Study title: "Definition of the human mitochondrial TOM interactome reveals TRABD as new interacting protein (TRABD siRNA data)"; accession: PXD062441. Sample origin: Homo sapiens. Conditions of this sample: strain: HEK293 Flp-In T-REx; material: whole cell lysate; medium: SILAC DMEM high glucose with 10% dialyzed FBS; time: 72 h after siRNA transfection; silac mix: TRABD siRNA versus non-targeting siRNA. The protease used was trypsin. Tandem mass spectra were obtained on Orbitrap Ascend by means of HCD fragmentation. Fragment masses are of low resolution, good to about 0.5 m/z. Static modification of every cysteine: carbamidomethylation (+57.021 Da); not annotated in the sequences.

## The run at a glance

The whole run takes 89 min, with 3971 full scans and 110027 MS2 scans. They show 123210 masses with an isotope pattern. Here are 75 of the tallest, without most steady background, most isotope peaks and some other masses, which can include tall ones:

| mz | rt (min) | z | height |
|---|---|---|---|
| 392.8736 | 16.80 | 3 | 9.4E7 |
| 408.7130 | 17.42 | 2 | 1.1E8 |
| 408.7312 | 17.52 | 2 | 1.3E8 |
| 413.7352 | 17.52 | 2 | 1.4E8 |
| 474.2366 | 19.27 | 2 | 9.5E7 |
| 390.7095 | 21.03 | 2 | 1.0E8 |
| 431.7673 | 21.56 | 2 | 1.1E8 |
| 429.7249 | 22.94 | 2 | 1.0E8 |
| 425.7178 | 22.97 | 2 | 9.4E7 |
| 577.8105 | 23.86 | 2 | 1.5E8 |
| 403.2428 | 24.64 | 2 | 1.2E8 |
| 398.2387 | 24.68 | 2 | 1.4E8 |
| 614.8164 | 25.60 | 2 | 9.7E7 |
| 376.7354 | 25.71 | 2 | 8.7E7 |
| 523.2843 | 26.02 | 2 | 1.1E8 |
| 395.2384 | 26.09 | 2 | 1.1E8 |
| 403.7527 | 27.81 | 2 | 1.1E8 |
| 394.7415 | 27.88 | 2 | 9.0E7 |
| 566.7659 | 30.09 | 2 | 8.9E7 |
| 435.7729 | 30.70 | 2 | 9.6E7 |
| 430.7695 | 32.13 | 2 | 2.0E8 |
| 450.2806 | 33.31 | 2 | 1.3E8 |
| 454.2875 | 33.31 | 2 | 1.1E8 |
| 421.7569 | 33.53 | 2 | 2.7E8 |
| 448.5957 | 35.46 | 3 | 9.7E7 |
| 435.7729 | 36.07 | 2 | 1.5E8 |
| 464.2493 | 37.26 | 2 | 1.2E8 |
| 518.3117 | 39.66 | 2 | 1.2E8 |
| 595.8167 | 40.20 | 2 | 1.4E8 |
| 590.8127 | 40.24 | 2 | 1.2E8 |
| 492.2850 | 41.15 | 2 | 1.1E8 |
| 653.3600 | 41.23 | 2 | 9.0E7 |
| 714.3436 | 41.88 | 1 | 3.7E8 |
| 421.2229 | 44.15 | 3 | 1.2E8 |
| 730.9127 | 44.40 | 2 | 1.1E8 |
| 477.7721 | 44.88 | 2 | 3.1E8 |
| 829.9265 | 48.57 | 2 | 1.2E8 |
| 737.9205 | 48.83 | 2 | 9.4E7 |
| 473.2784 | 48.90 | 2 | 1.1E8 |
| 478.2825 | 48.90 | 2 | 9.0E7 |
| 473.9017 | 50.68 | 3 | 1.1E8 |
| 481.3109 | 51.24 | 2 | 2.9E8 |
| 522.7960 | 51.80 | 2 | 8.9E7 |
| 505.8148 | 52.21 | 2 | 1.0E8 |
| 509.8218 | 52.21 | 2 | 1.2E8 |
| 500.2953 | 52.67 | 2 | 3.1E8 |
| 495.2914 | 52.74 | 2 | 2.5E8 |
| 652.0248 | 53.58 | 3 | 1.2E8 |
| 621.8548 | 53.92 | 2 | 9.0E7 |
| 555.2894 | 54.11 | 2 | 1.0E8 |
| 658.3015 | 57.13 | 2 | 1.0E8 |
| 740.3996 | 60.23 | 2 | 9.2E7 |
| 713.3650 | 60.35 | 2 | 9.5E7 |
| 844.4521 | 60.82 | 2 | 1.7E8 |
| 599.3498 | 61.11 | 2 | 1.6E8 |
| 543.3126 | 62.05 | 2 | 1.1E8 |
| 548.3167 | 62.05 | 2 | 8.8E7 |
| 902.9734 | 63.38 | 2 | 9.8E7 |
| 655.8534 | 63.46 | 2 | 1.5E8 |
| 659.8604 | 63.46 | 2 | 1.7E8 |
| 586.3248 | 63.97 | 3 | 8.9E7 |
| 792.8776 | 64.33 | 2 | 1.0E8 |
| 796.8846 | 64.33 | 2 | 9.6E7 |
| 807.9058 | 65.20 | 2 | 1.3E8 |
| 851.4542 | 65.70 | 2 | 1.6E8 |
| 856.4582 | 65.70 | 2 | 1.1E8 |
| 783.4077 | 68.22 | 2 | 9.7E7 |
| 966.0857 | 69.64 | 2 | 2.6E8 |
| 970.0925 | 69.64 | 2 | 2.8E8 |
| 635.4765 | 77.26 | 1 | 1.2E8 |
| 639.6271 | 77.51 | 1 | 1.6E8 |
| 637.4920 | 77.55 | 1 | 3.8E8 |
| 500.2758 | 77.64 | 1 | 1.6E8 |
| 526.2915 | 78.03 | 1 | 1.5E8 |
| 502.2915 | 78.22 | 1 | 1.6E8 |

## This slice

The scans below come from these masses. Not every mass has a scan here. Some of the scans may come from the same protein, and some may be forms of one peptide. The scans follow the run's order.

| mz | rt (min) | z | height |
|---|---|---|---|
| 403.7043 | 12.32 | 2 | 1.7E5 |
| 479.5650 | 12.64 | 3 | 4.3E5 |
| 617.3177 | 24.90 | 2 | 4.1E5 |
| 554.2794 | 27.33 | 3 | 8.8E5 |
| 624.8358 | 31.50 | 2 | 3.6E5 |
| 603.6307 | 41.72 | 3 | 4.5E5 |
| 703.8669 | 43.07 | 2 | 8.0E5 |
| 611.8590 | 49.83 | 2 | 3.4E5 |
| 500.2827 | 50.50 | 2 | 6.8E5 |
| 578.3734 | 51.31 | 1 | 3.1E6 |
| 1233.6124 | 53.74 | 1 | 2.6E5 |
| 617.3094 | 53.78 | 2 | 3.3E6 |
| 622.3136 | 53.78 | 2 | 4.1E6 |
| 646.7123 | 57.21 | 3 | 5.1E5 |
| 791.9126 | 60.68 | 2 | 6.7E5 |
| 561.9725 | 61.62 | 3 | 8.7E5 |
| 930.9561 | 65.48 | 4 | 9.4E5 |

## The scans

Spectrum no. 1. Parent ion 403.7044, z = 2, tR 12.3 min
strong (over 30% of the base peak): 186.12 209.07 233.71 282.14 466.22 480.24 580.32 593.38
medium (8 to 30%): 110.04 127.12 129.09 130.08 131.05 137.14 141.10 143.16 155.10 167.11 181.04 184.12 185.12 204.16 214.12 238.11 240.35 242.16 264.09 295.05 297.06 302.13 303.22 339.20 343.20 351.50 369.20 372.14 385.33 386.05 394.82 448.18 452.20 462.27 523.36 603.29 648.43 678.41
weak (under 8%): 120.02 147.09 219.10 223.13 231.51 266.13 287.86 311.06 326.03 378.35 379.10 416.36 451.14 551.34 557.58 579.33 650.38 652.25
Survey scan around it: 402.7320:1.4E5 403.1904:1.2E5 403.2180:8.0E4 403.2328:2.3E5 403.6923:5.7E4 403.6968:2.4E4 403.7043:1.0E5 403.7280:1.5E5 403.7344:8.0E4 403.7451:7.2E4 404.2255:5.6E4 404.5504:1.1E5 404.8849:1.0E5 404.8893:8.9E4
Peptide: EPGGPSPR(+10.01) (0.99)
From: Phosphoribosylformylglycinamidine synthase (PFAS, O15067)
Peaks accounted for: 580.32 [y6], 466.22 [y4], 209.07 [b2-H2O], 233.71 [y4 2+], 282.14 [y2], 369.20 [y3], 185.12 [y1], 394.82 [p-H2O 2+], 339.20 [y7 2+], 523.36 [y5], 167.11 [y1-H2O], 266.13 [b3-H2O]

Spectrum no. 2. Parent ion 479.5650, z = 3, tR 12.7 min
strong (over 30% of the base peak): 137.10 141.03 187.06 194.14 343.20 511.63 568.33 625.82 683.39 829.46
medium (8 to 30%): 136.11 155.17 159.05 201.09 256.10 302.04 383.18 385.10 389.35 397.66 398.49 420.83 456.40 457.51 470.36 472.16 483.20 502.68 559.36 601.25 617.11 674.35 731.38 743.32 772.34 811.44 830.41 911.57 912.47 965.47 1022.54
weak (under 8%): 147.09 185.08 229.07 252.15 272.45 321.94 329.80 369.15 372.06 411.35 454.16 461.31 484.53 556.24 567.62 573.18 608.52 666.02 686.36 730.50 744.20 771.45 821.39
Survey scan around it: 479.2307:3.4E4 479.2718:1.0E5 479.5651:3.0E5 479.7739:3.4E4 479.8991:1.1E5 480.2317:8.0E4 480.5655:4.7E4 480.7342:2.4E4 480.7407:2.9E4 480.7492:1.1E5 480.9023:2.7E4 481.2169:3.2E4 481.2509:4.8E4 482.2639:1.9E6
Peptide: ADDLGK(+8.01)GGNEESTK(+8.01) (0.99)
From: Superoxide dismutase [Cu-Zn] (SOD1, P00441)
Peaks accounted for: 829.46 [y8], 511.63 [y10 2+], 625.82 [y12 2+], 137.10 [y1-H2O], 683.39 [y13 2+], 568.33 [y11 2+], 187.06 [b2], 343.20 [y3], 302.04 [b3], 159.05 [a2], 674.35 [y13-H2O 2+], 483.20 [y9 2+ or b10 2+], 1022.54 [y10], 830.41 [y8 iso1], 155.17 [y1], 472.16 [b5 or y4], 601.25 [y5], 965.47 [y9 or b10], 559.36 [y11-H2O 2+], 256.10 [y2], 772.34 [y7]

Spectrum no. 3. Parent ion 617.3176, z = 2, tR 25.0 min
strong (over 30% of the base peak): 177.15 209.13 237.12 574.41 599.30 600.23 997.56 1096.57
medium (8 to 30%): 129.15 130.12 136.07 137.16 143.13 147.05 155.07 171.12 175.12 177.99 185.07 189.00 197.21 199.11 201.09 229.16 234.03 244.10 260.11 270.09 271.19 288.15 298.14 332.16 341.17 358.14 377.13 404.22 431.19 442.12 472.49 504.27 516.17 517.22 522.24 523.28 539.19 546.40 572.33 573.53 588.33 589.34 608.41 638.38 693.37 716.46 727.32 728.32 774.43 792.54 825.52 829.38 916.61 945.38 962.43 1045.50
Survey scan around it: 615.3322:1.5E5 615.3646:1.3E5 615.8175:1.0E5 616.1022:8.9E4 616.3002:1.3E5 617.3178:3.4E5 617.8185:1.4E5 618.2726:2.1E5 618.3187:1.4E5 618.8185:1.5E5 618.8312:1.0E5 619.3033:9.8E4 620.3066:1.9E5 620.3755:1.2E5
Peptide: HVGDLGNVTADK(+8.01) (0.99)
From: Superoxide dismutase [Cu-Zn] (SOD1, P00441)
Peaks accounted for: 997.56 [y10], 209.13 [a2], 237.12 [b2], 1096.57 [y11], 608.41 [p-H2O 2+], 137.16 [y1-H2O], 442.12 [y4], 341.17 [y3], 825.52 [y8], 693.37 [b7], 792.54 [b8], 155.07 [y1], 270.09 [y2], 523.28 [y5-H2O], 504.27 [b5-H2O], 522.24 [b5], 774.43 [b8-H2O]

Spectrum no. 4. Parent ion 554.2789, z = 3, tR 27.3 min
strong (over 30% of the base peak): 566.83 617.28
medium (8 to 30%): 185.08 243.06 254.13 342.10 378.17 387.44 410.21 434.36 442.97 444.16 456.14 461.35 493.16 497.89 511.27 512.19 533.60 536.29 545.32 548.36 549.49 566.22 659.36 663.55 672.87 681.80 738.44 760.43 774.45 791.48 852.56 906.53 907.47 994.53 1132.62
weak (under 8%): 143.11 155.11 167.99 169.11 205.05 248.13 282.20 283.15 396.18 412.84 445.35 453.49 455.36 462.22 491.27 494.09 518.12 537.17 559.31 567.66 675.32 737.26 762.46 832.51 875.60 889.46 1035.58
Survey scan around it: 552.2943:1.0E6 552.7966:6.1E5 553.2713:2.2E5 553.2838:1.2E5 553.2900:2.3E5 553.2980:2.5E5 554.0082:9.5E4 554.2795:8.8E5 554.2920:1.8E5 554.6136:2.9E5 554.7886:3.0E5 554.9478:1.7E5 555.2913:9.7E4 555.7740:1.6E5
Peptide: QGIETPEDQNDLR(+10.01)K(+8.01) (0.99)
From: Splicing factor 1 (SF1, Q15637)
Peaks accounted for: 566.83 [y9 2+], 617.28 [y10 2+], 672.87 [y11-H2O 2+], 434.36 [y3], 663.55 [y5], 738.44 [y12 2+], 1132.62 [y9], 774.45 [y6-NH3], 681.80 [y11 2+], 511.27 [b5-H2O], 906.53 [y7], 791.48 [y6], 410.21 [b4-H2O], 889.46 [y7-NH3], 169.11 [b2-NH3], 1035.58 [y8], 282.20 [b3-NH3], 396.18 [y6 2+], 155.11 [y1]

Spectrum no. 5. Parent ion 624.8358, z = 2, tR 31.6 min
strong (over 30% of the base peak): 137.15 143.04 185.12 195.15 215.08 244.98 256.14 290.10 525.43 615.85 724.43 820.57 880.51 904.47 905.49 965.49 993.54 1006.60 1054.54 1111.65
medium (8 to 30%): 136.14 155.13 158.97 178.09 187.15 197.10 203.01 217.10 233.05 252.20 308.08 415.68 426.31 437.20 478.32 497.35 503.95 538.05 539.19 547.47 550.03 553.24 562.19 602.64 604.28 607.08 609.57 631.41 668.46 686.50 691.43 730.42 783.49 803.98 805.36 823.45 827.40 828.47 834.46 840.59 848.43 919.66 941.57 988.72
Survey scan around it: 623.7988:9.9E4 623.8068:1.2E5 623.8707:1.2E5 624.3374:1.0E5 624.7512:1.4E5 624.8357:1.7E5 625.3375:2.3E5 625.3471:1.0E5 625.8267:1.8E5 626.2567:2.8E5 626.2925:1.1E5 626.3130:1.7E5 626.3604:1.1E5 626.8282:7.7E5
Peptide: HGLTEADVGITK(+8.01) (0.99)
From: Pseudouridylate synthase 7 homolog (PUS7, Q96PZ0)
Peaks accounted for: 615.85 [p-H2O 2+], 880.51 [b9], 525.43 [y5], 256.14 [y2], 1111.65 [y11], 724.43 [b7], 137.15 [y1-H2O], 195.15 [b2], 993.54 [b10], 1054.54 [y10], 941.57 [y9], 426.31 [y4], 805.36 [b8-H2O], 840.59 [y8], 308.08 [b3], 155.13 [y1], 497.35 [b10 2+], 823.45 [b8]

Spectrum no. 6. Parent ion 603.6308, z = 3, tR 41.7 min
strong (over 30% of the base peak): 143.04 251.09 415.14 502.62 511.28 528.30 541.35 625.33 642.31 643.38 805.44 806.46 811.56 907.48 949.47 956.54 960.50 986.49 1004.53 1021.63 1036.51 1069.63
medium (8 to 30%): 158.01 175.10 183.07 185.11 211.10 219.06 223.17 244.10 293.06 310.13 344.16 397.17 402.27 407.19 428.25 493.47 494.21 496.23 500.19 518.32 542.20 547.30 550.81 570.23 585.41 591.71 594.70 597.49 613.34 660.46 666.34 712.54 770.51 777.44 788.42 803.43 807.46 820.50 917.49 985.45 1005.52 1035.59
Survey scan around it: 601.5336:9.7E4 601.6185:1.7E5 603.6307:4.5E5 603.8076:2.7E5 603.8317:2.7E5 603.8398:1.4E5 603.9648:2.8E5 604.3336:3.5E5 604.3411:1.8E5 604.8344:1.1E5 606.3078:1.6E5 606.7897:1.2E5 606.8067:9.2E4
Peptide: K(+8.01)VYENYPTYDLTER(+10.01) (0.99)
From: Protein DEK (DEK, P35659)
Peaks accounted for: 643.38 [y5], 806.46 [y6], 907.48 [y7], 528.30 [y4 or b4], 805.44 [b6], 1004.53 [y8], 625.33 [b5-NH3 or y5-H2O], 415.14 [y3], 642.31 [b5], 511.28 [b4-NH3 or y4-NH3], 502.62 [b8 2+ or y8 2+], 185.11 [y1], 788.42 [b6-NH3 or y6-H2O], 777.44 [a6], 493.47 [b8-H2O 2+], 1005.52 [y8 iso1], 807.46 [y6 iso1]

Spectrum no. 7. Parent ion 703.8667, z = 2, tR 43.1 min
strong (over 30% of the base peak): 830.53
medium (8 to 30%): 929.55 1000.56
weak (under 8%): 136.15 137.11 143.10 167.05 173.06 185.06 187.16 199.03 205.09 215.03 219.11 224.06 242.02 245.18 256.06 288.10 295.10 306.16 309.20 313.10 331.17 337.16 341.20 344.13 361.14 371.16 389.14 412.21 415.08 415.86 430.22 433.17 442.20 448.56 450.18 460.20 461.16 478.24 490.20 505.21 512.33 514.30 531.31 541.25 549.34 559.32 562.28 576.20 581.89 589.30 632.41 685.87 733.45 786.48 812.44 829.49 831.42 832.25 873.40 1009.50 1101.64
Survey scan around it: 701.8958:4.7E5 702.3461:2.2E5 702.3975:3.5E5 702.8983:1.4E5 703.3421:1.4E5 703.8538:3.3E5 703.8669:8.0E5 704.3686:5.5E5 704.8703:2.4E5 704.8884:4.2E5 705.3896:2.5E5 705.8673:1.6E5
Peptide: FGTTAVPTYQVGR(+10.01) (0.99)
From: Pseudouridylate synthase 7 homolog (PUS7, Q96PZ0)
Peaks accounted for: 830.53 [y7], 929.55 [y8], 1000.56 [y9], 1101.64 [y10], 460.20 [b5-H2O], 185.06 [y1], 812.44 [y7-H2O], 559.32 [b6-H2O], 478.24 [b5], 831.42 [y7 iso1], 415.86 [y7 2+], 733.45 [y6], 288.10 [b3-H2O], 389.14 [b4-H2O], 167.05 [y1-H2O], 632.41 [y5], 136.15 [imm Y], 461.16 [b5-H2O iso1], 341.20 [y3]

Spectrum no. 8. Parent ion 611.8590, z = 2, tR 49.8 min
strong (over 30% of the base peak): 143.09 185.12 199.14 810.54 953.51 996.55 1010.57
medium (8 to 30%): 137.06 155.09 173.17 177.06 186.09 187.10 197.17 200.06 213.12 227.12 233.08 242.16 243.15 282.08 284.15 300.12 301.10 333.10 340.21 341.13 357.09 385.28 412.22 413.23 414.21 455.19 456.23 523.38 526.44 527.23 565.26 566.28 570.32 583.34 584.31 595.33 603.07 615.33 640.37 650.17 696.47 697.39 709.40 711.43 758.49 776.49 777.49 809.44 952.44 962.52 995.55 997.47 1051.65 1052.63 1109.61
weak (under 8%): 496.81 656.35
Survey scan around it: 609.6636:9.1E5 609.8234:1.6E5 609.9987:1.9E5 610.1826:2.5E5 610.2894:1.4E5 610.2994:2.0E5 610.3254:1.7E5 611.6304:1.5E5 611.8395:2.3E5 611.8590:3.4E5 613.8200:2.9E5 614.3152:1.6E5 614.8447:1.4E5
Peptide: LVSIVADQLEK(+8.01) (0.99)
From: UDP-N-acetylglucosamine--peptide N-acetylglucosaminyltransferase 110 kDa subunit (OGT, O15294)
Peaks accounted for: 810.54 [y7], 185.12 [a2], 1010.57 [y9], 300.12 [b3], 583.34 [b6], 1109.61 [y10], 213.12 [b2], 284.15 [y2], 711.43 [y6], 137.06 [y1-H2O], 809.44 [b8-NH3], 282.08 [b3-H2O], 385.28 [a4], 603.07 [p-H2O 2+], 413.23 [b4], 640.37 [y5], 155.09 [y1], 565.26 [b6-H2O], 496.81 [y9-H2O 2+]

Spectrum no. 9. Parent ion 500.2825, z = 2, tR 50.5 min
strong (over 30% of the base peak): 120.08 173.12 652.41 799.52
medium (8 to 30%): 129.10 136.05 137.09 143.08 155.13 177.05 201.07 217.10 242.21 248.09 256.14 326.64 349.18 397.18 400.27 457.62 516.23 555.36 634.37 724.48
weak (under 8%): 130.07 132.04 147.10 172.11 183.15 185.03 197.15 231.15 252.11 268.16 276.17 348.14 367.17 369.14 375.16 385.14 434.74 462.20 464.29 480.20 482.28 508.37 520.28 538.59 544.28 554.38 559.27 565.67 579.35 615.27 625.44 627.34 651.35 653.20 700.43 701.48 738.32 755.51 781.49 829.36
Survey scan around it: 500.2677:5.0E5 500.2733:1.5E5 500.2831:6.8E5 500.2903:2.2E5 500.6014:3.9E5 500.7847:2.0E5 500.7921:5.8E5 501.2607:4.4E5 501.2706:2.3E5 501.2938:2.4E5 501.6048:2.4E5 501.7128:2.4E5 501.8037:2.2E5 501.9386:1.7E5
Peptide: SLFPGLETK(+8.01) (0.99)
From: Pseudouridylate synthase 7 homolog (PUS7, Q96PZ0)
Peaks accounted for: 652.41 [y6], 120.08 [imm F], 173.12 [a2], 799.52 [y7], 326.64 [y6 2+], 555.36 [y5], 201.07 [b2], 137.09 [y1-H2O], 155.13 [y1], 256.14 [y2], 634.37 [y6-H2O], 400.27 [y7 2+], 781.49 [y7-H2O], 385.14 [y3], 367.17 [y3-H2O], 183.15 [b2-H2O], 348.14 [b3], 615.27 [b6]

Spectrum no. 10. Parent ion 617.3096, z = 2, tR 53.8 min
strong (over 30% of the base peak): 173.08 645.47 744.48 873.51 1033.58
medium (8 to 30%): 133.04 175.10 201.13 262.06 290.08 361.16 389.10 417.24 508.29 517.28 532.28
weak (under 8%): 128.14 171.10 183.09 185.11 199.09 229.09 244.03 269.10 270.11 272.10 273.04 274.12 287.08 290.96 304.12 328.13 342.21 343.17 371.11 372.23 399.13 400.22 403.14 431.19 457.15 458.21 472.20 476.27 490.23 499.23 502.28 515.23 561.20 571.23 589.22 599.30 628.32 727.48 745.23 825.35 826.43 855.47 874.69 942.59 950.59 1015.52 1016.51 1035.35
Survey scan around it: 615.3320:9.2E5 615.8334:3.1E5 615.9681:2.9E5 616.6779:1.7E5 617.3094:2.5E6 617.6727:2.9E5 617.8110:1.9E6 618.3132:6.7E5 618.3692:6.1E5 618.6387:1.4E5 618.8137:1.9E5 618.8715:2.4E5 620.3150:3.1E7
Peptide: SICEVLDLER (0.99)
From: Protein DEK (DEK, P35659)
Peaks accounted for: 1033.58 [y8], 173.08 [a2], 645.47 [y5], 744.48 [y6], 873.51 [y7], 532.28 [y4], 417.24 [y3], 508.29 [y8-H2O 2+], 517.28 [y8 2+], 175.10 [y1], 361.16 [b3], 201.13 [b2], 490.23 [b4], 855.47 [y7-H2O], 304.12 [y2], 1016.51 [y8-NH3], 399.13 [y3-H2O], 1015.52 [y8-H2O], 515.23 [y4-NH3], 874.69 [y7 iso1]

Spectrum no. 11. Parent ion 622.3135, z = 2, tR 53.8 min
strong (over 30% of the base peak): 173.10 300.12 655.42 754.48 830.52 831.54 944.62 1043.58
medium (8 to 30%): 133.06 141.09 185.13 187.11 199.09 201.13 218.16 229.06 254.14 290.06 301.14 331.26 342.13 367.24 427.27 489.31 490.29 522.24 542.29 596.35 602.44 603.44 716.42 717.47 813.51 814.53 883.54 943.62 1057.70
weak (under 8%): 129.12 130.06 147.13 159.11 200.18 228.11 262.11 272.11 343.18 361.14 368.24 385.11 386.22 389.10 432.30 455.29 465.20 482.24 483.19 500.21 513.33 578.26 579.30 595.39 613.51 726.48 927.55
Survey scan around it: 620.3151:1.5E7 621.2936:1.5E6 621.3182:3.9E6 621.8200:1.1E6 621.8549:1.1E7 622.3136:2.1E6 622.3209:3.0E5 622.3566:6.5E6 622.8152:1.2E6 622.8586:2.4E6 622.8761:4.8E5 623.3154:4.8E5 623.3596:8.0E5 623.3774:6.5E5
Relative to scan 10, this peptide measures about 10.01 Da heavier. Shared peaks include scan 10's b2, b3 and b4. Shifted by that mass: that scan's y1 to 185.13, y3 to 427.27, y4 to 542.29, y5 to 655.42, y6 to 754.48.
Peptide: SICEVLDLER(+10.01) (0.99)
From: Protein DEK (DEK, P35659)
Peaks accounted for: 1043.58 [y8], 173.10 [a2], 754.48 [y6], 655.42 [y5], 883.54 [y7], 490.29 [b4], 542.29 [y4], 427.27 [y3], 201.13 [b2], 185.13 [y1], 522.24 [y8 2+], 513.33 [y8-H2O 2+], 613.51 [p-H2O 2+], 361.14 [b3]

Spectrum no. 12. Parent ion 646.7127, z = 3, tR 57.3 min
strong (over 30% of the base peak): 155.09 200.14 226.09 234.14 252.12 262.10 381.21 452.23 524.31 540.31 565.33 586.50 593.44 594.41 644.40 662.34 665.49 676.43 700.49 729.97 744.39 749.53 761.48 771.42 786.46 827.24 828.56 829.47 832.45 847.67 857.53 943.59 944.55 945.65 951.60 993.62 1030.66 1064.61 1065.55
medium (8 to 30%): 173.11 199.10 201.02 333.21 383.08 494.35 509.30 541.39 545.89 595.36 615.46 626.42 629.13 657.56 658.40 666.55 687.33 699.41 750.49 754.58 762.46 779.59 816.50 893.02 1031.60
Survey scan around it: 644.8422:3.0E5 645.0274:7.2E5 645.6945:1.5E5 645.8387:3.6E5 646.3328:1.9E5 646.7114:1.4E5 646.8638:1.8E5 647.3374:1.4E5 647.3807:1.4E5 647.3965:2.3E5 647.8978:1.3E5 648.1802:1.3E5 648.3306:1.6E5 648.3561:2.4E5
Peptide: R(+10.01)IEDYGLK(+8.01)PVPGDLVLK(+8.01) (0.99)
From: Pseudouridylate synthase 7 homolog (PUS7, Q96PZ0)
Peaks accounted for: 857.53 [b7], 749.53 [y7], 945.65 [y9], 524.31 [b4], 993.62 [b8], 381.21 [a3], 786.46 [b14 2+], 729.97 [b13 2+], 155.09 [y1], 744.39 [b6], 545.89 [b9 2+], 687.33 [b5], 750.49 [y7 iso1], 626.42 [y12 2+]

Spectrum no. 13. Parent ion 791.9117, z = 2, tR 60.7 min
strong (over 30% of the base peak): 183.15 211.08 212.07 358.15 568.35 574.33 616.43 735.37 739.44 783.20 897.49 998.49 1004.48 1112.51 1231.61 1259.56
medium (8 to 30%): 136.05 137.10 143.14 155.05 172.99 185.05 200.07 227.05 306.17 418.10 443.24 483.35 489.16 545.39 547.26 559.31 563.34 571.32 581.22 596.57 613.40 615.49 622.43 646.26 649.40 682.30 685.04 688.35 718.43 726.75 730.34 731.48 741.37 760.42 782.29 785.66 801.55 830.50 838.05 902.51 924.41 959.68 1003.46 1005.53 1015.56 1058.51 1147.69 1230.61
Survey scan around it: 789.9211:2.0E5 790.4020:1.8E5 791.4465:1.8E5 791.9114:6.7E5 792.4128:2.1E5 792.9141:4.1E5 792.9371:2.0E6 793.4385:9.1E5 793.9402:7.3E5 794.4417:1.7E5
Peptide: IPLFNTDVDNLEGK(+8.01) (0.99)
From: Pseudouridylate synthase 7 homolog (PUS7, Q96PZ0)
Peaks accounted for: 735.37 [y13 2+], 183.15 [a2], 211.08 [b2], 1259.56 [y11], 1112.51 [y10], 998.49 [y9], 568.35 [y5], 897.49 [y8], 783.20 [p-H2O 2+], 137.10 [y1-H2O], 801.55 [b7], 155.05 [y1], 782.29 [y7], 1015.56 [b9], 443.24 [a4], 306.17 [b3-H2O]

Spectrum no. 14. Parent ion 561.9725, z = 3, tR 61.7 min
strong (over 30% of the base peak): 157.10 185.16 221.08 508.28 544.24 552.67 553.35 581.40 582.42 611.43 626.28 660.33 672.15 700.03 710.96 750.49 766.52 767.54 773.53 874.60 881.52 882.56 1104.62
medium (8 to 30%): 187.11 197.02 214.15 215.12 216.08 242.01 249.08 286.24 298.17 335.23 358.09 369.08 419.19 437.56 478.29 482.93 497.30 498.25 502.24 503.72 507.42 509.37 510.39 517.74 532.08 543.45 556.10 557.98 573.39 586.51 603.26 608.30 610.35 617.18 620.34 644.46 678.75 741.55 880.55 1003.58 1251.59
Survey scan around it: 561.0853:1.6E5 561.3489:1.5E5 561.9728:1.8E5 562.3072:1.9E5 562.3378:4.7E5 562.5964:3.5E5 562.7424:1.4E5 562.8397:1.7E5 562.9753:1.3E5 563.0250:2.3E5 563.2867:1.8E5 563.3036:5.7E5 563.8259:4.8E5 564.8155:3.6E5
Peptide: AITFFTEDDK(+8.01)PLLR(+10.01) (0.99)
From: Probable ATP-dependent RNA helicase DDX52 (DDX52, Q9Y2R4)
Peaks accounted for: 874.60 [y7], 626.28 [y10 2+], 750.49 [y12 2+ or b13 2+], 552.67 [y9 2+], 157.10 [a2], 508.28 [y4], 700.03 [y11 2+], 185.16 [y1 or b2], 1104.62 [y9], 556.10 [p-H2O 3+], 502.24 [y8 2+], 298.17 [y2], 1003.58 [y8], 509.37 [y4 iso1], 335.23 [y8 3+], 644.46 [y5], 1251.59 [y10], 286.24 [b3], 369.08 [y9 3+]

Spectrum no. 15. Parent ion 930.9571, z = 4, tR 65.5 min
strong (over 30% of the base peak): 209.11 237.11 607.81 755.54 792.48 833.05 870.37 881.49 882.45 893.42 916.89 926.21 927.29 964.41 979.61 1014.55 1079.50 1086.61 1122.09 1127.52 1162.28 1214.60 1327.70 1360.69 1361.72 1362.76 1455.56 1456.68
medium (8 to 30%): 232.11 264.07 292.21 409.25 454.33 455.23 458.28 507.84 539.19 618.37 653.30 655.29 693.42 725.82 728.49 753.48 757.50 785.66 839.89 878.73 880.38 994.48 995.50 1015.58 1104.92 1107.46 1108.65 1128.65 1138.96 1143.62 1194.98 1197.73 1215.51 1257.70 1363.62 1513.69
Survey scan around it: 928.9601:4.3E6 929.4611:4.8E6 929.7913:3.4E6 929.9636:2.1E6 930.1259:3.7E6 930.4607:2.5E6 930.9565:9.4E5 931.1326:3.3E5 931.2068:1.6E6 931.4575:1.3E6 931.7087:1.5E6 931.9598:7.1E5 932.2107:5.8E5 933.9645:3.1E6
Against scan 3, this peptide measures about 2487.18 Da heavier. Shared peaks include that scan's b2, b7 and b8.
Peptide: HVGDLGNVTADKDGVADVSIEDSVISLSGDHCIIGR (0.99)
From: Superoxide dismutase [Cu-Zn] (SOD1, P00441)
Peaks accounted for: 1214.60 [y11], 1014.55 [y9], 1327.70 [y12], 755.54 [y6], 792.48 [b8], 1162.28 [y34 3+], 1122.09 [y21 2+], 237.11 [b2], 209.11 [a2], 926.21 [b19 2+], 882.45 [b18 2+], 1079.50 [b11], 916.89 [b19-H2O 2+], 607.81 [y11 2+], 833.05 [b17 2+], 893.42 [b9], 979.61 [y18 2+], 870.37 [y7], 1086.61 [y20 2+], 881.49 [y25 3+], 1127.52 [y10], 964.41 [b10], 1015.58 [y9 iso1], 1128.65 [y10 iso1], 458.28 [y4], 1104.92 [y32 3+ or b22 2+], 693.42 [b7], 1215.51 [y11 iso1], 655.29 [b20 3+ or y12-H2O 2+], 1138.96 [b23-H2O 2+], 1513.69 [y14], 757.50 [y14 2+], 1197.73 [b24 2+], 409.25 [b4], 1257.70 [y24 2+], 507.84 [y9 2+], 1143.62 [y33 3+], 618.37 [y5], 232.11 [y2]

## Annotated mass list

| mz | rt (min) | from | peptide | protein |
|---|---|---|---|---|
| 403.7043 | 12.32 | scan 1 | EPGGPSPR(+10.01) | PFAS |
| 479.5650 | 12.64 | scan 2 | ADDLGK(+8.01)GGNEESTK(+8.01) | SOD1 |
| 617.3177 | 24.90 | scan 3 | HVGDLGNVTADK(+8.01) | SOD1 |
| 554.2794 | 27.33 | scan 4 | QGIETPEDQNDLR(+10.01)K(+8.01) | SF1 |
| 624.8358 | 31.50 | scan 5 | HGLTEADVGITK(+8.01) | PUS7 |
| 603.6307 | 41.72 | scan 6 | K(+8.01)VYENYPTYDLTER(+10.01) | DEK |
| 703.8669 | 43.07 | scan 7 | FGTTAVPTYQVGR(+10.01) | PUS7 |
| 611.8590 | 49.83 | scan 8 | LVSIVADQLEK(+8.01) | OGT |
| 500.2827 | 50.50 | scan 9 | SLFPGLETK(+8.01) | PUS7 |
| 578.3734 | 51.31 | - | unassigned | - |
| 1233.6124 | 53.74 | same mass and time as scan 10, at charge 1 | SICEVLDLER | DEK |
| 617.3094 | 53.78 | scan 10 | SICEVLDLER | DEK |
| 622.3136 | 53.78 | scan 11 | SICEVLDLER(+10.01) | DEK |
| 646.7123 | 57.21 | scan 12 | R(+10.01)IEDYGLK(+8.01)PVPGDLVLK(+8.01) | PUS7 |
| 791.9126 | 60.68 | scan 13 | IPLFNTDVDNLEGK(+8.01) | PUS7 |
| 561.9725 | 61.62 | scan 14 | AITFFTEDDK(+8.01)PLLR(+10.01) | DDX52 |
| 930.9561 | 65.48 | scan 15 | HVGDLGNVTADKDGVADVSIEDSVISLSGDHCIIGR | SOD1 |

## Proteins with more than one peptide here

- Scans 2, 3 and 15: 3 peptides of Superoxide dismutase [Cu-Zn] (SOD1, P00441). These scans cover residues 81-116 and 124-137 of its 154 residues.
- Scans 5, 7, 9, 12 and 13: 5 peptides of Pseudouridylate synthase 7 homolog (PUS7, Q96PZ0). These scans cover residues 107-118, 213-221, 380-392, 491-507 and 596-609 of its 661 residues.
- Scans 6, 10 and 11: 2 peptides of Protein DEK (DEK, P35659). These scans cover residues 159-168 and 349-362 of its 375 residues.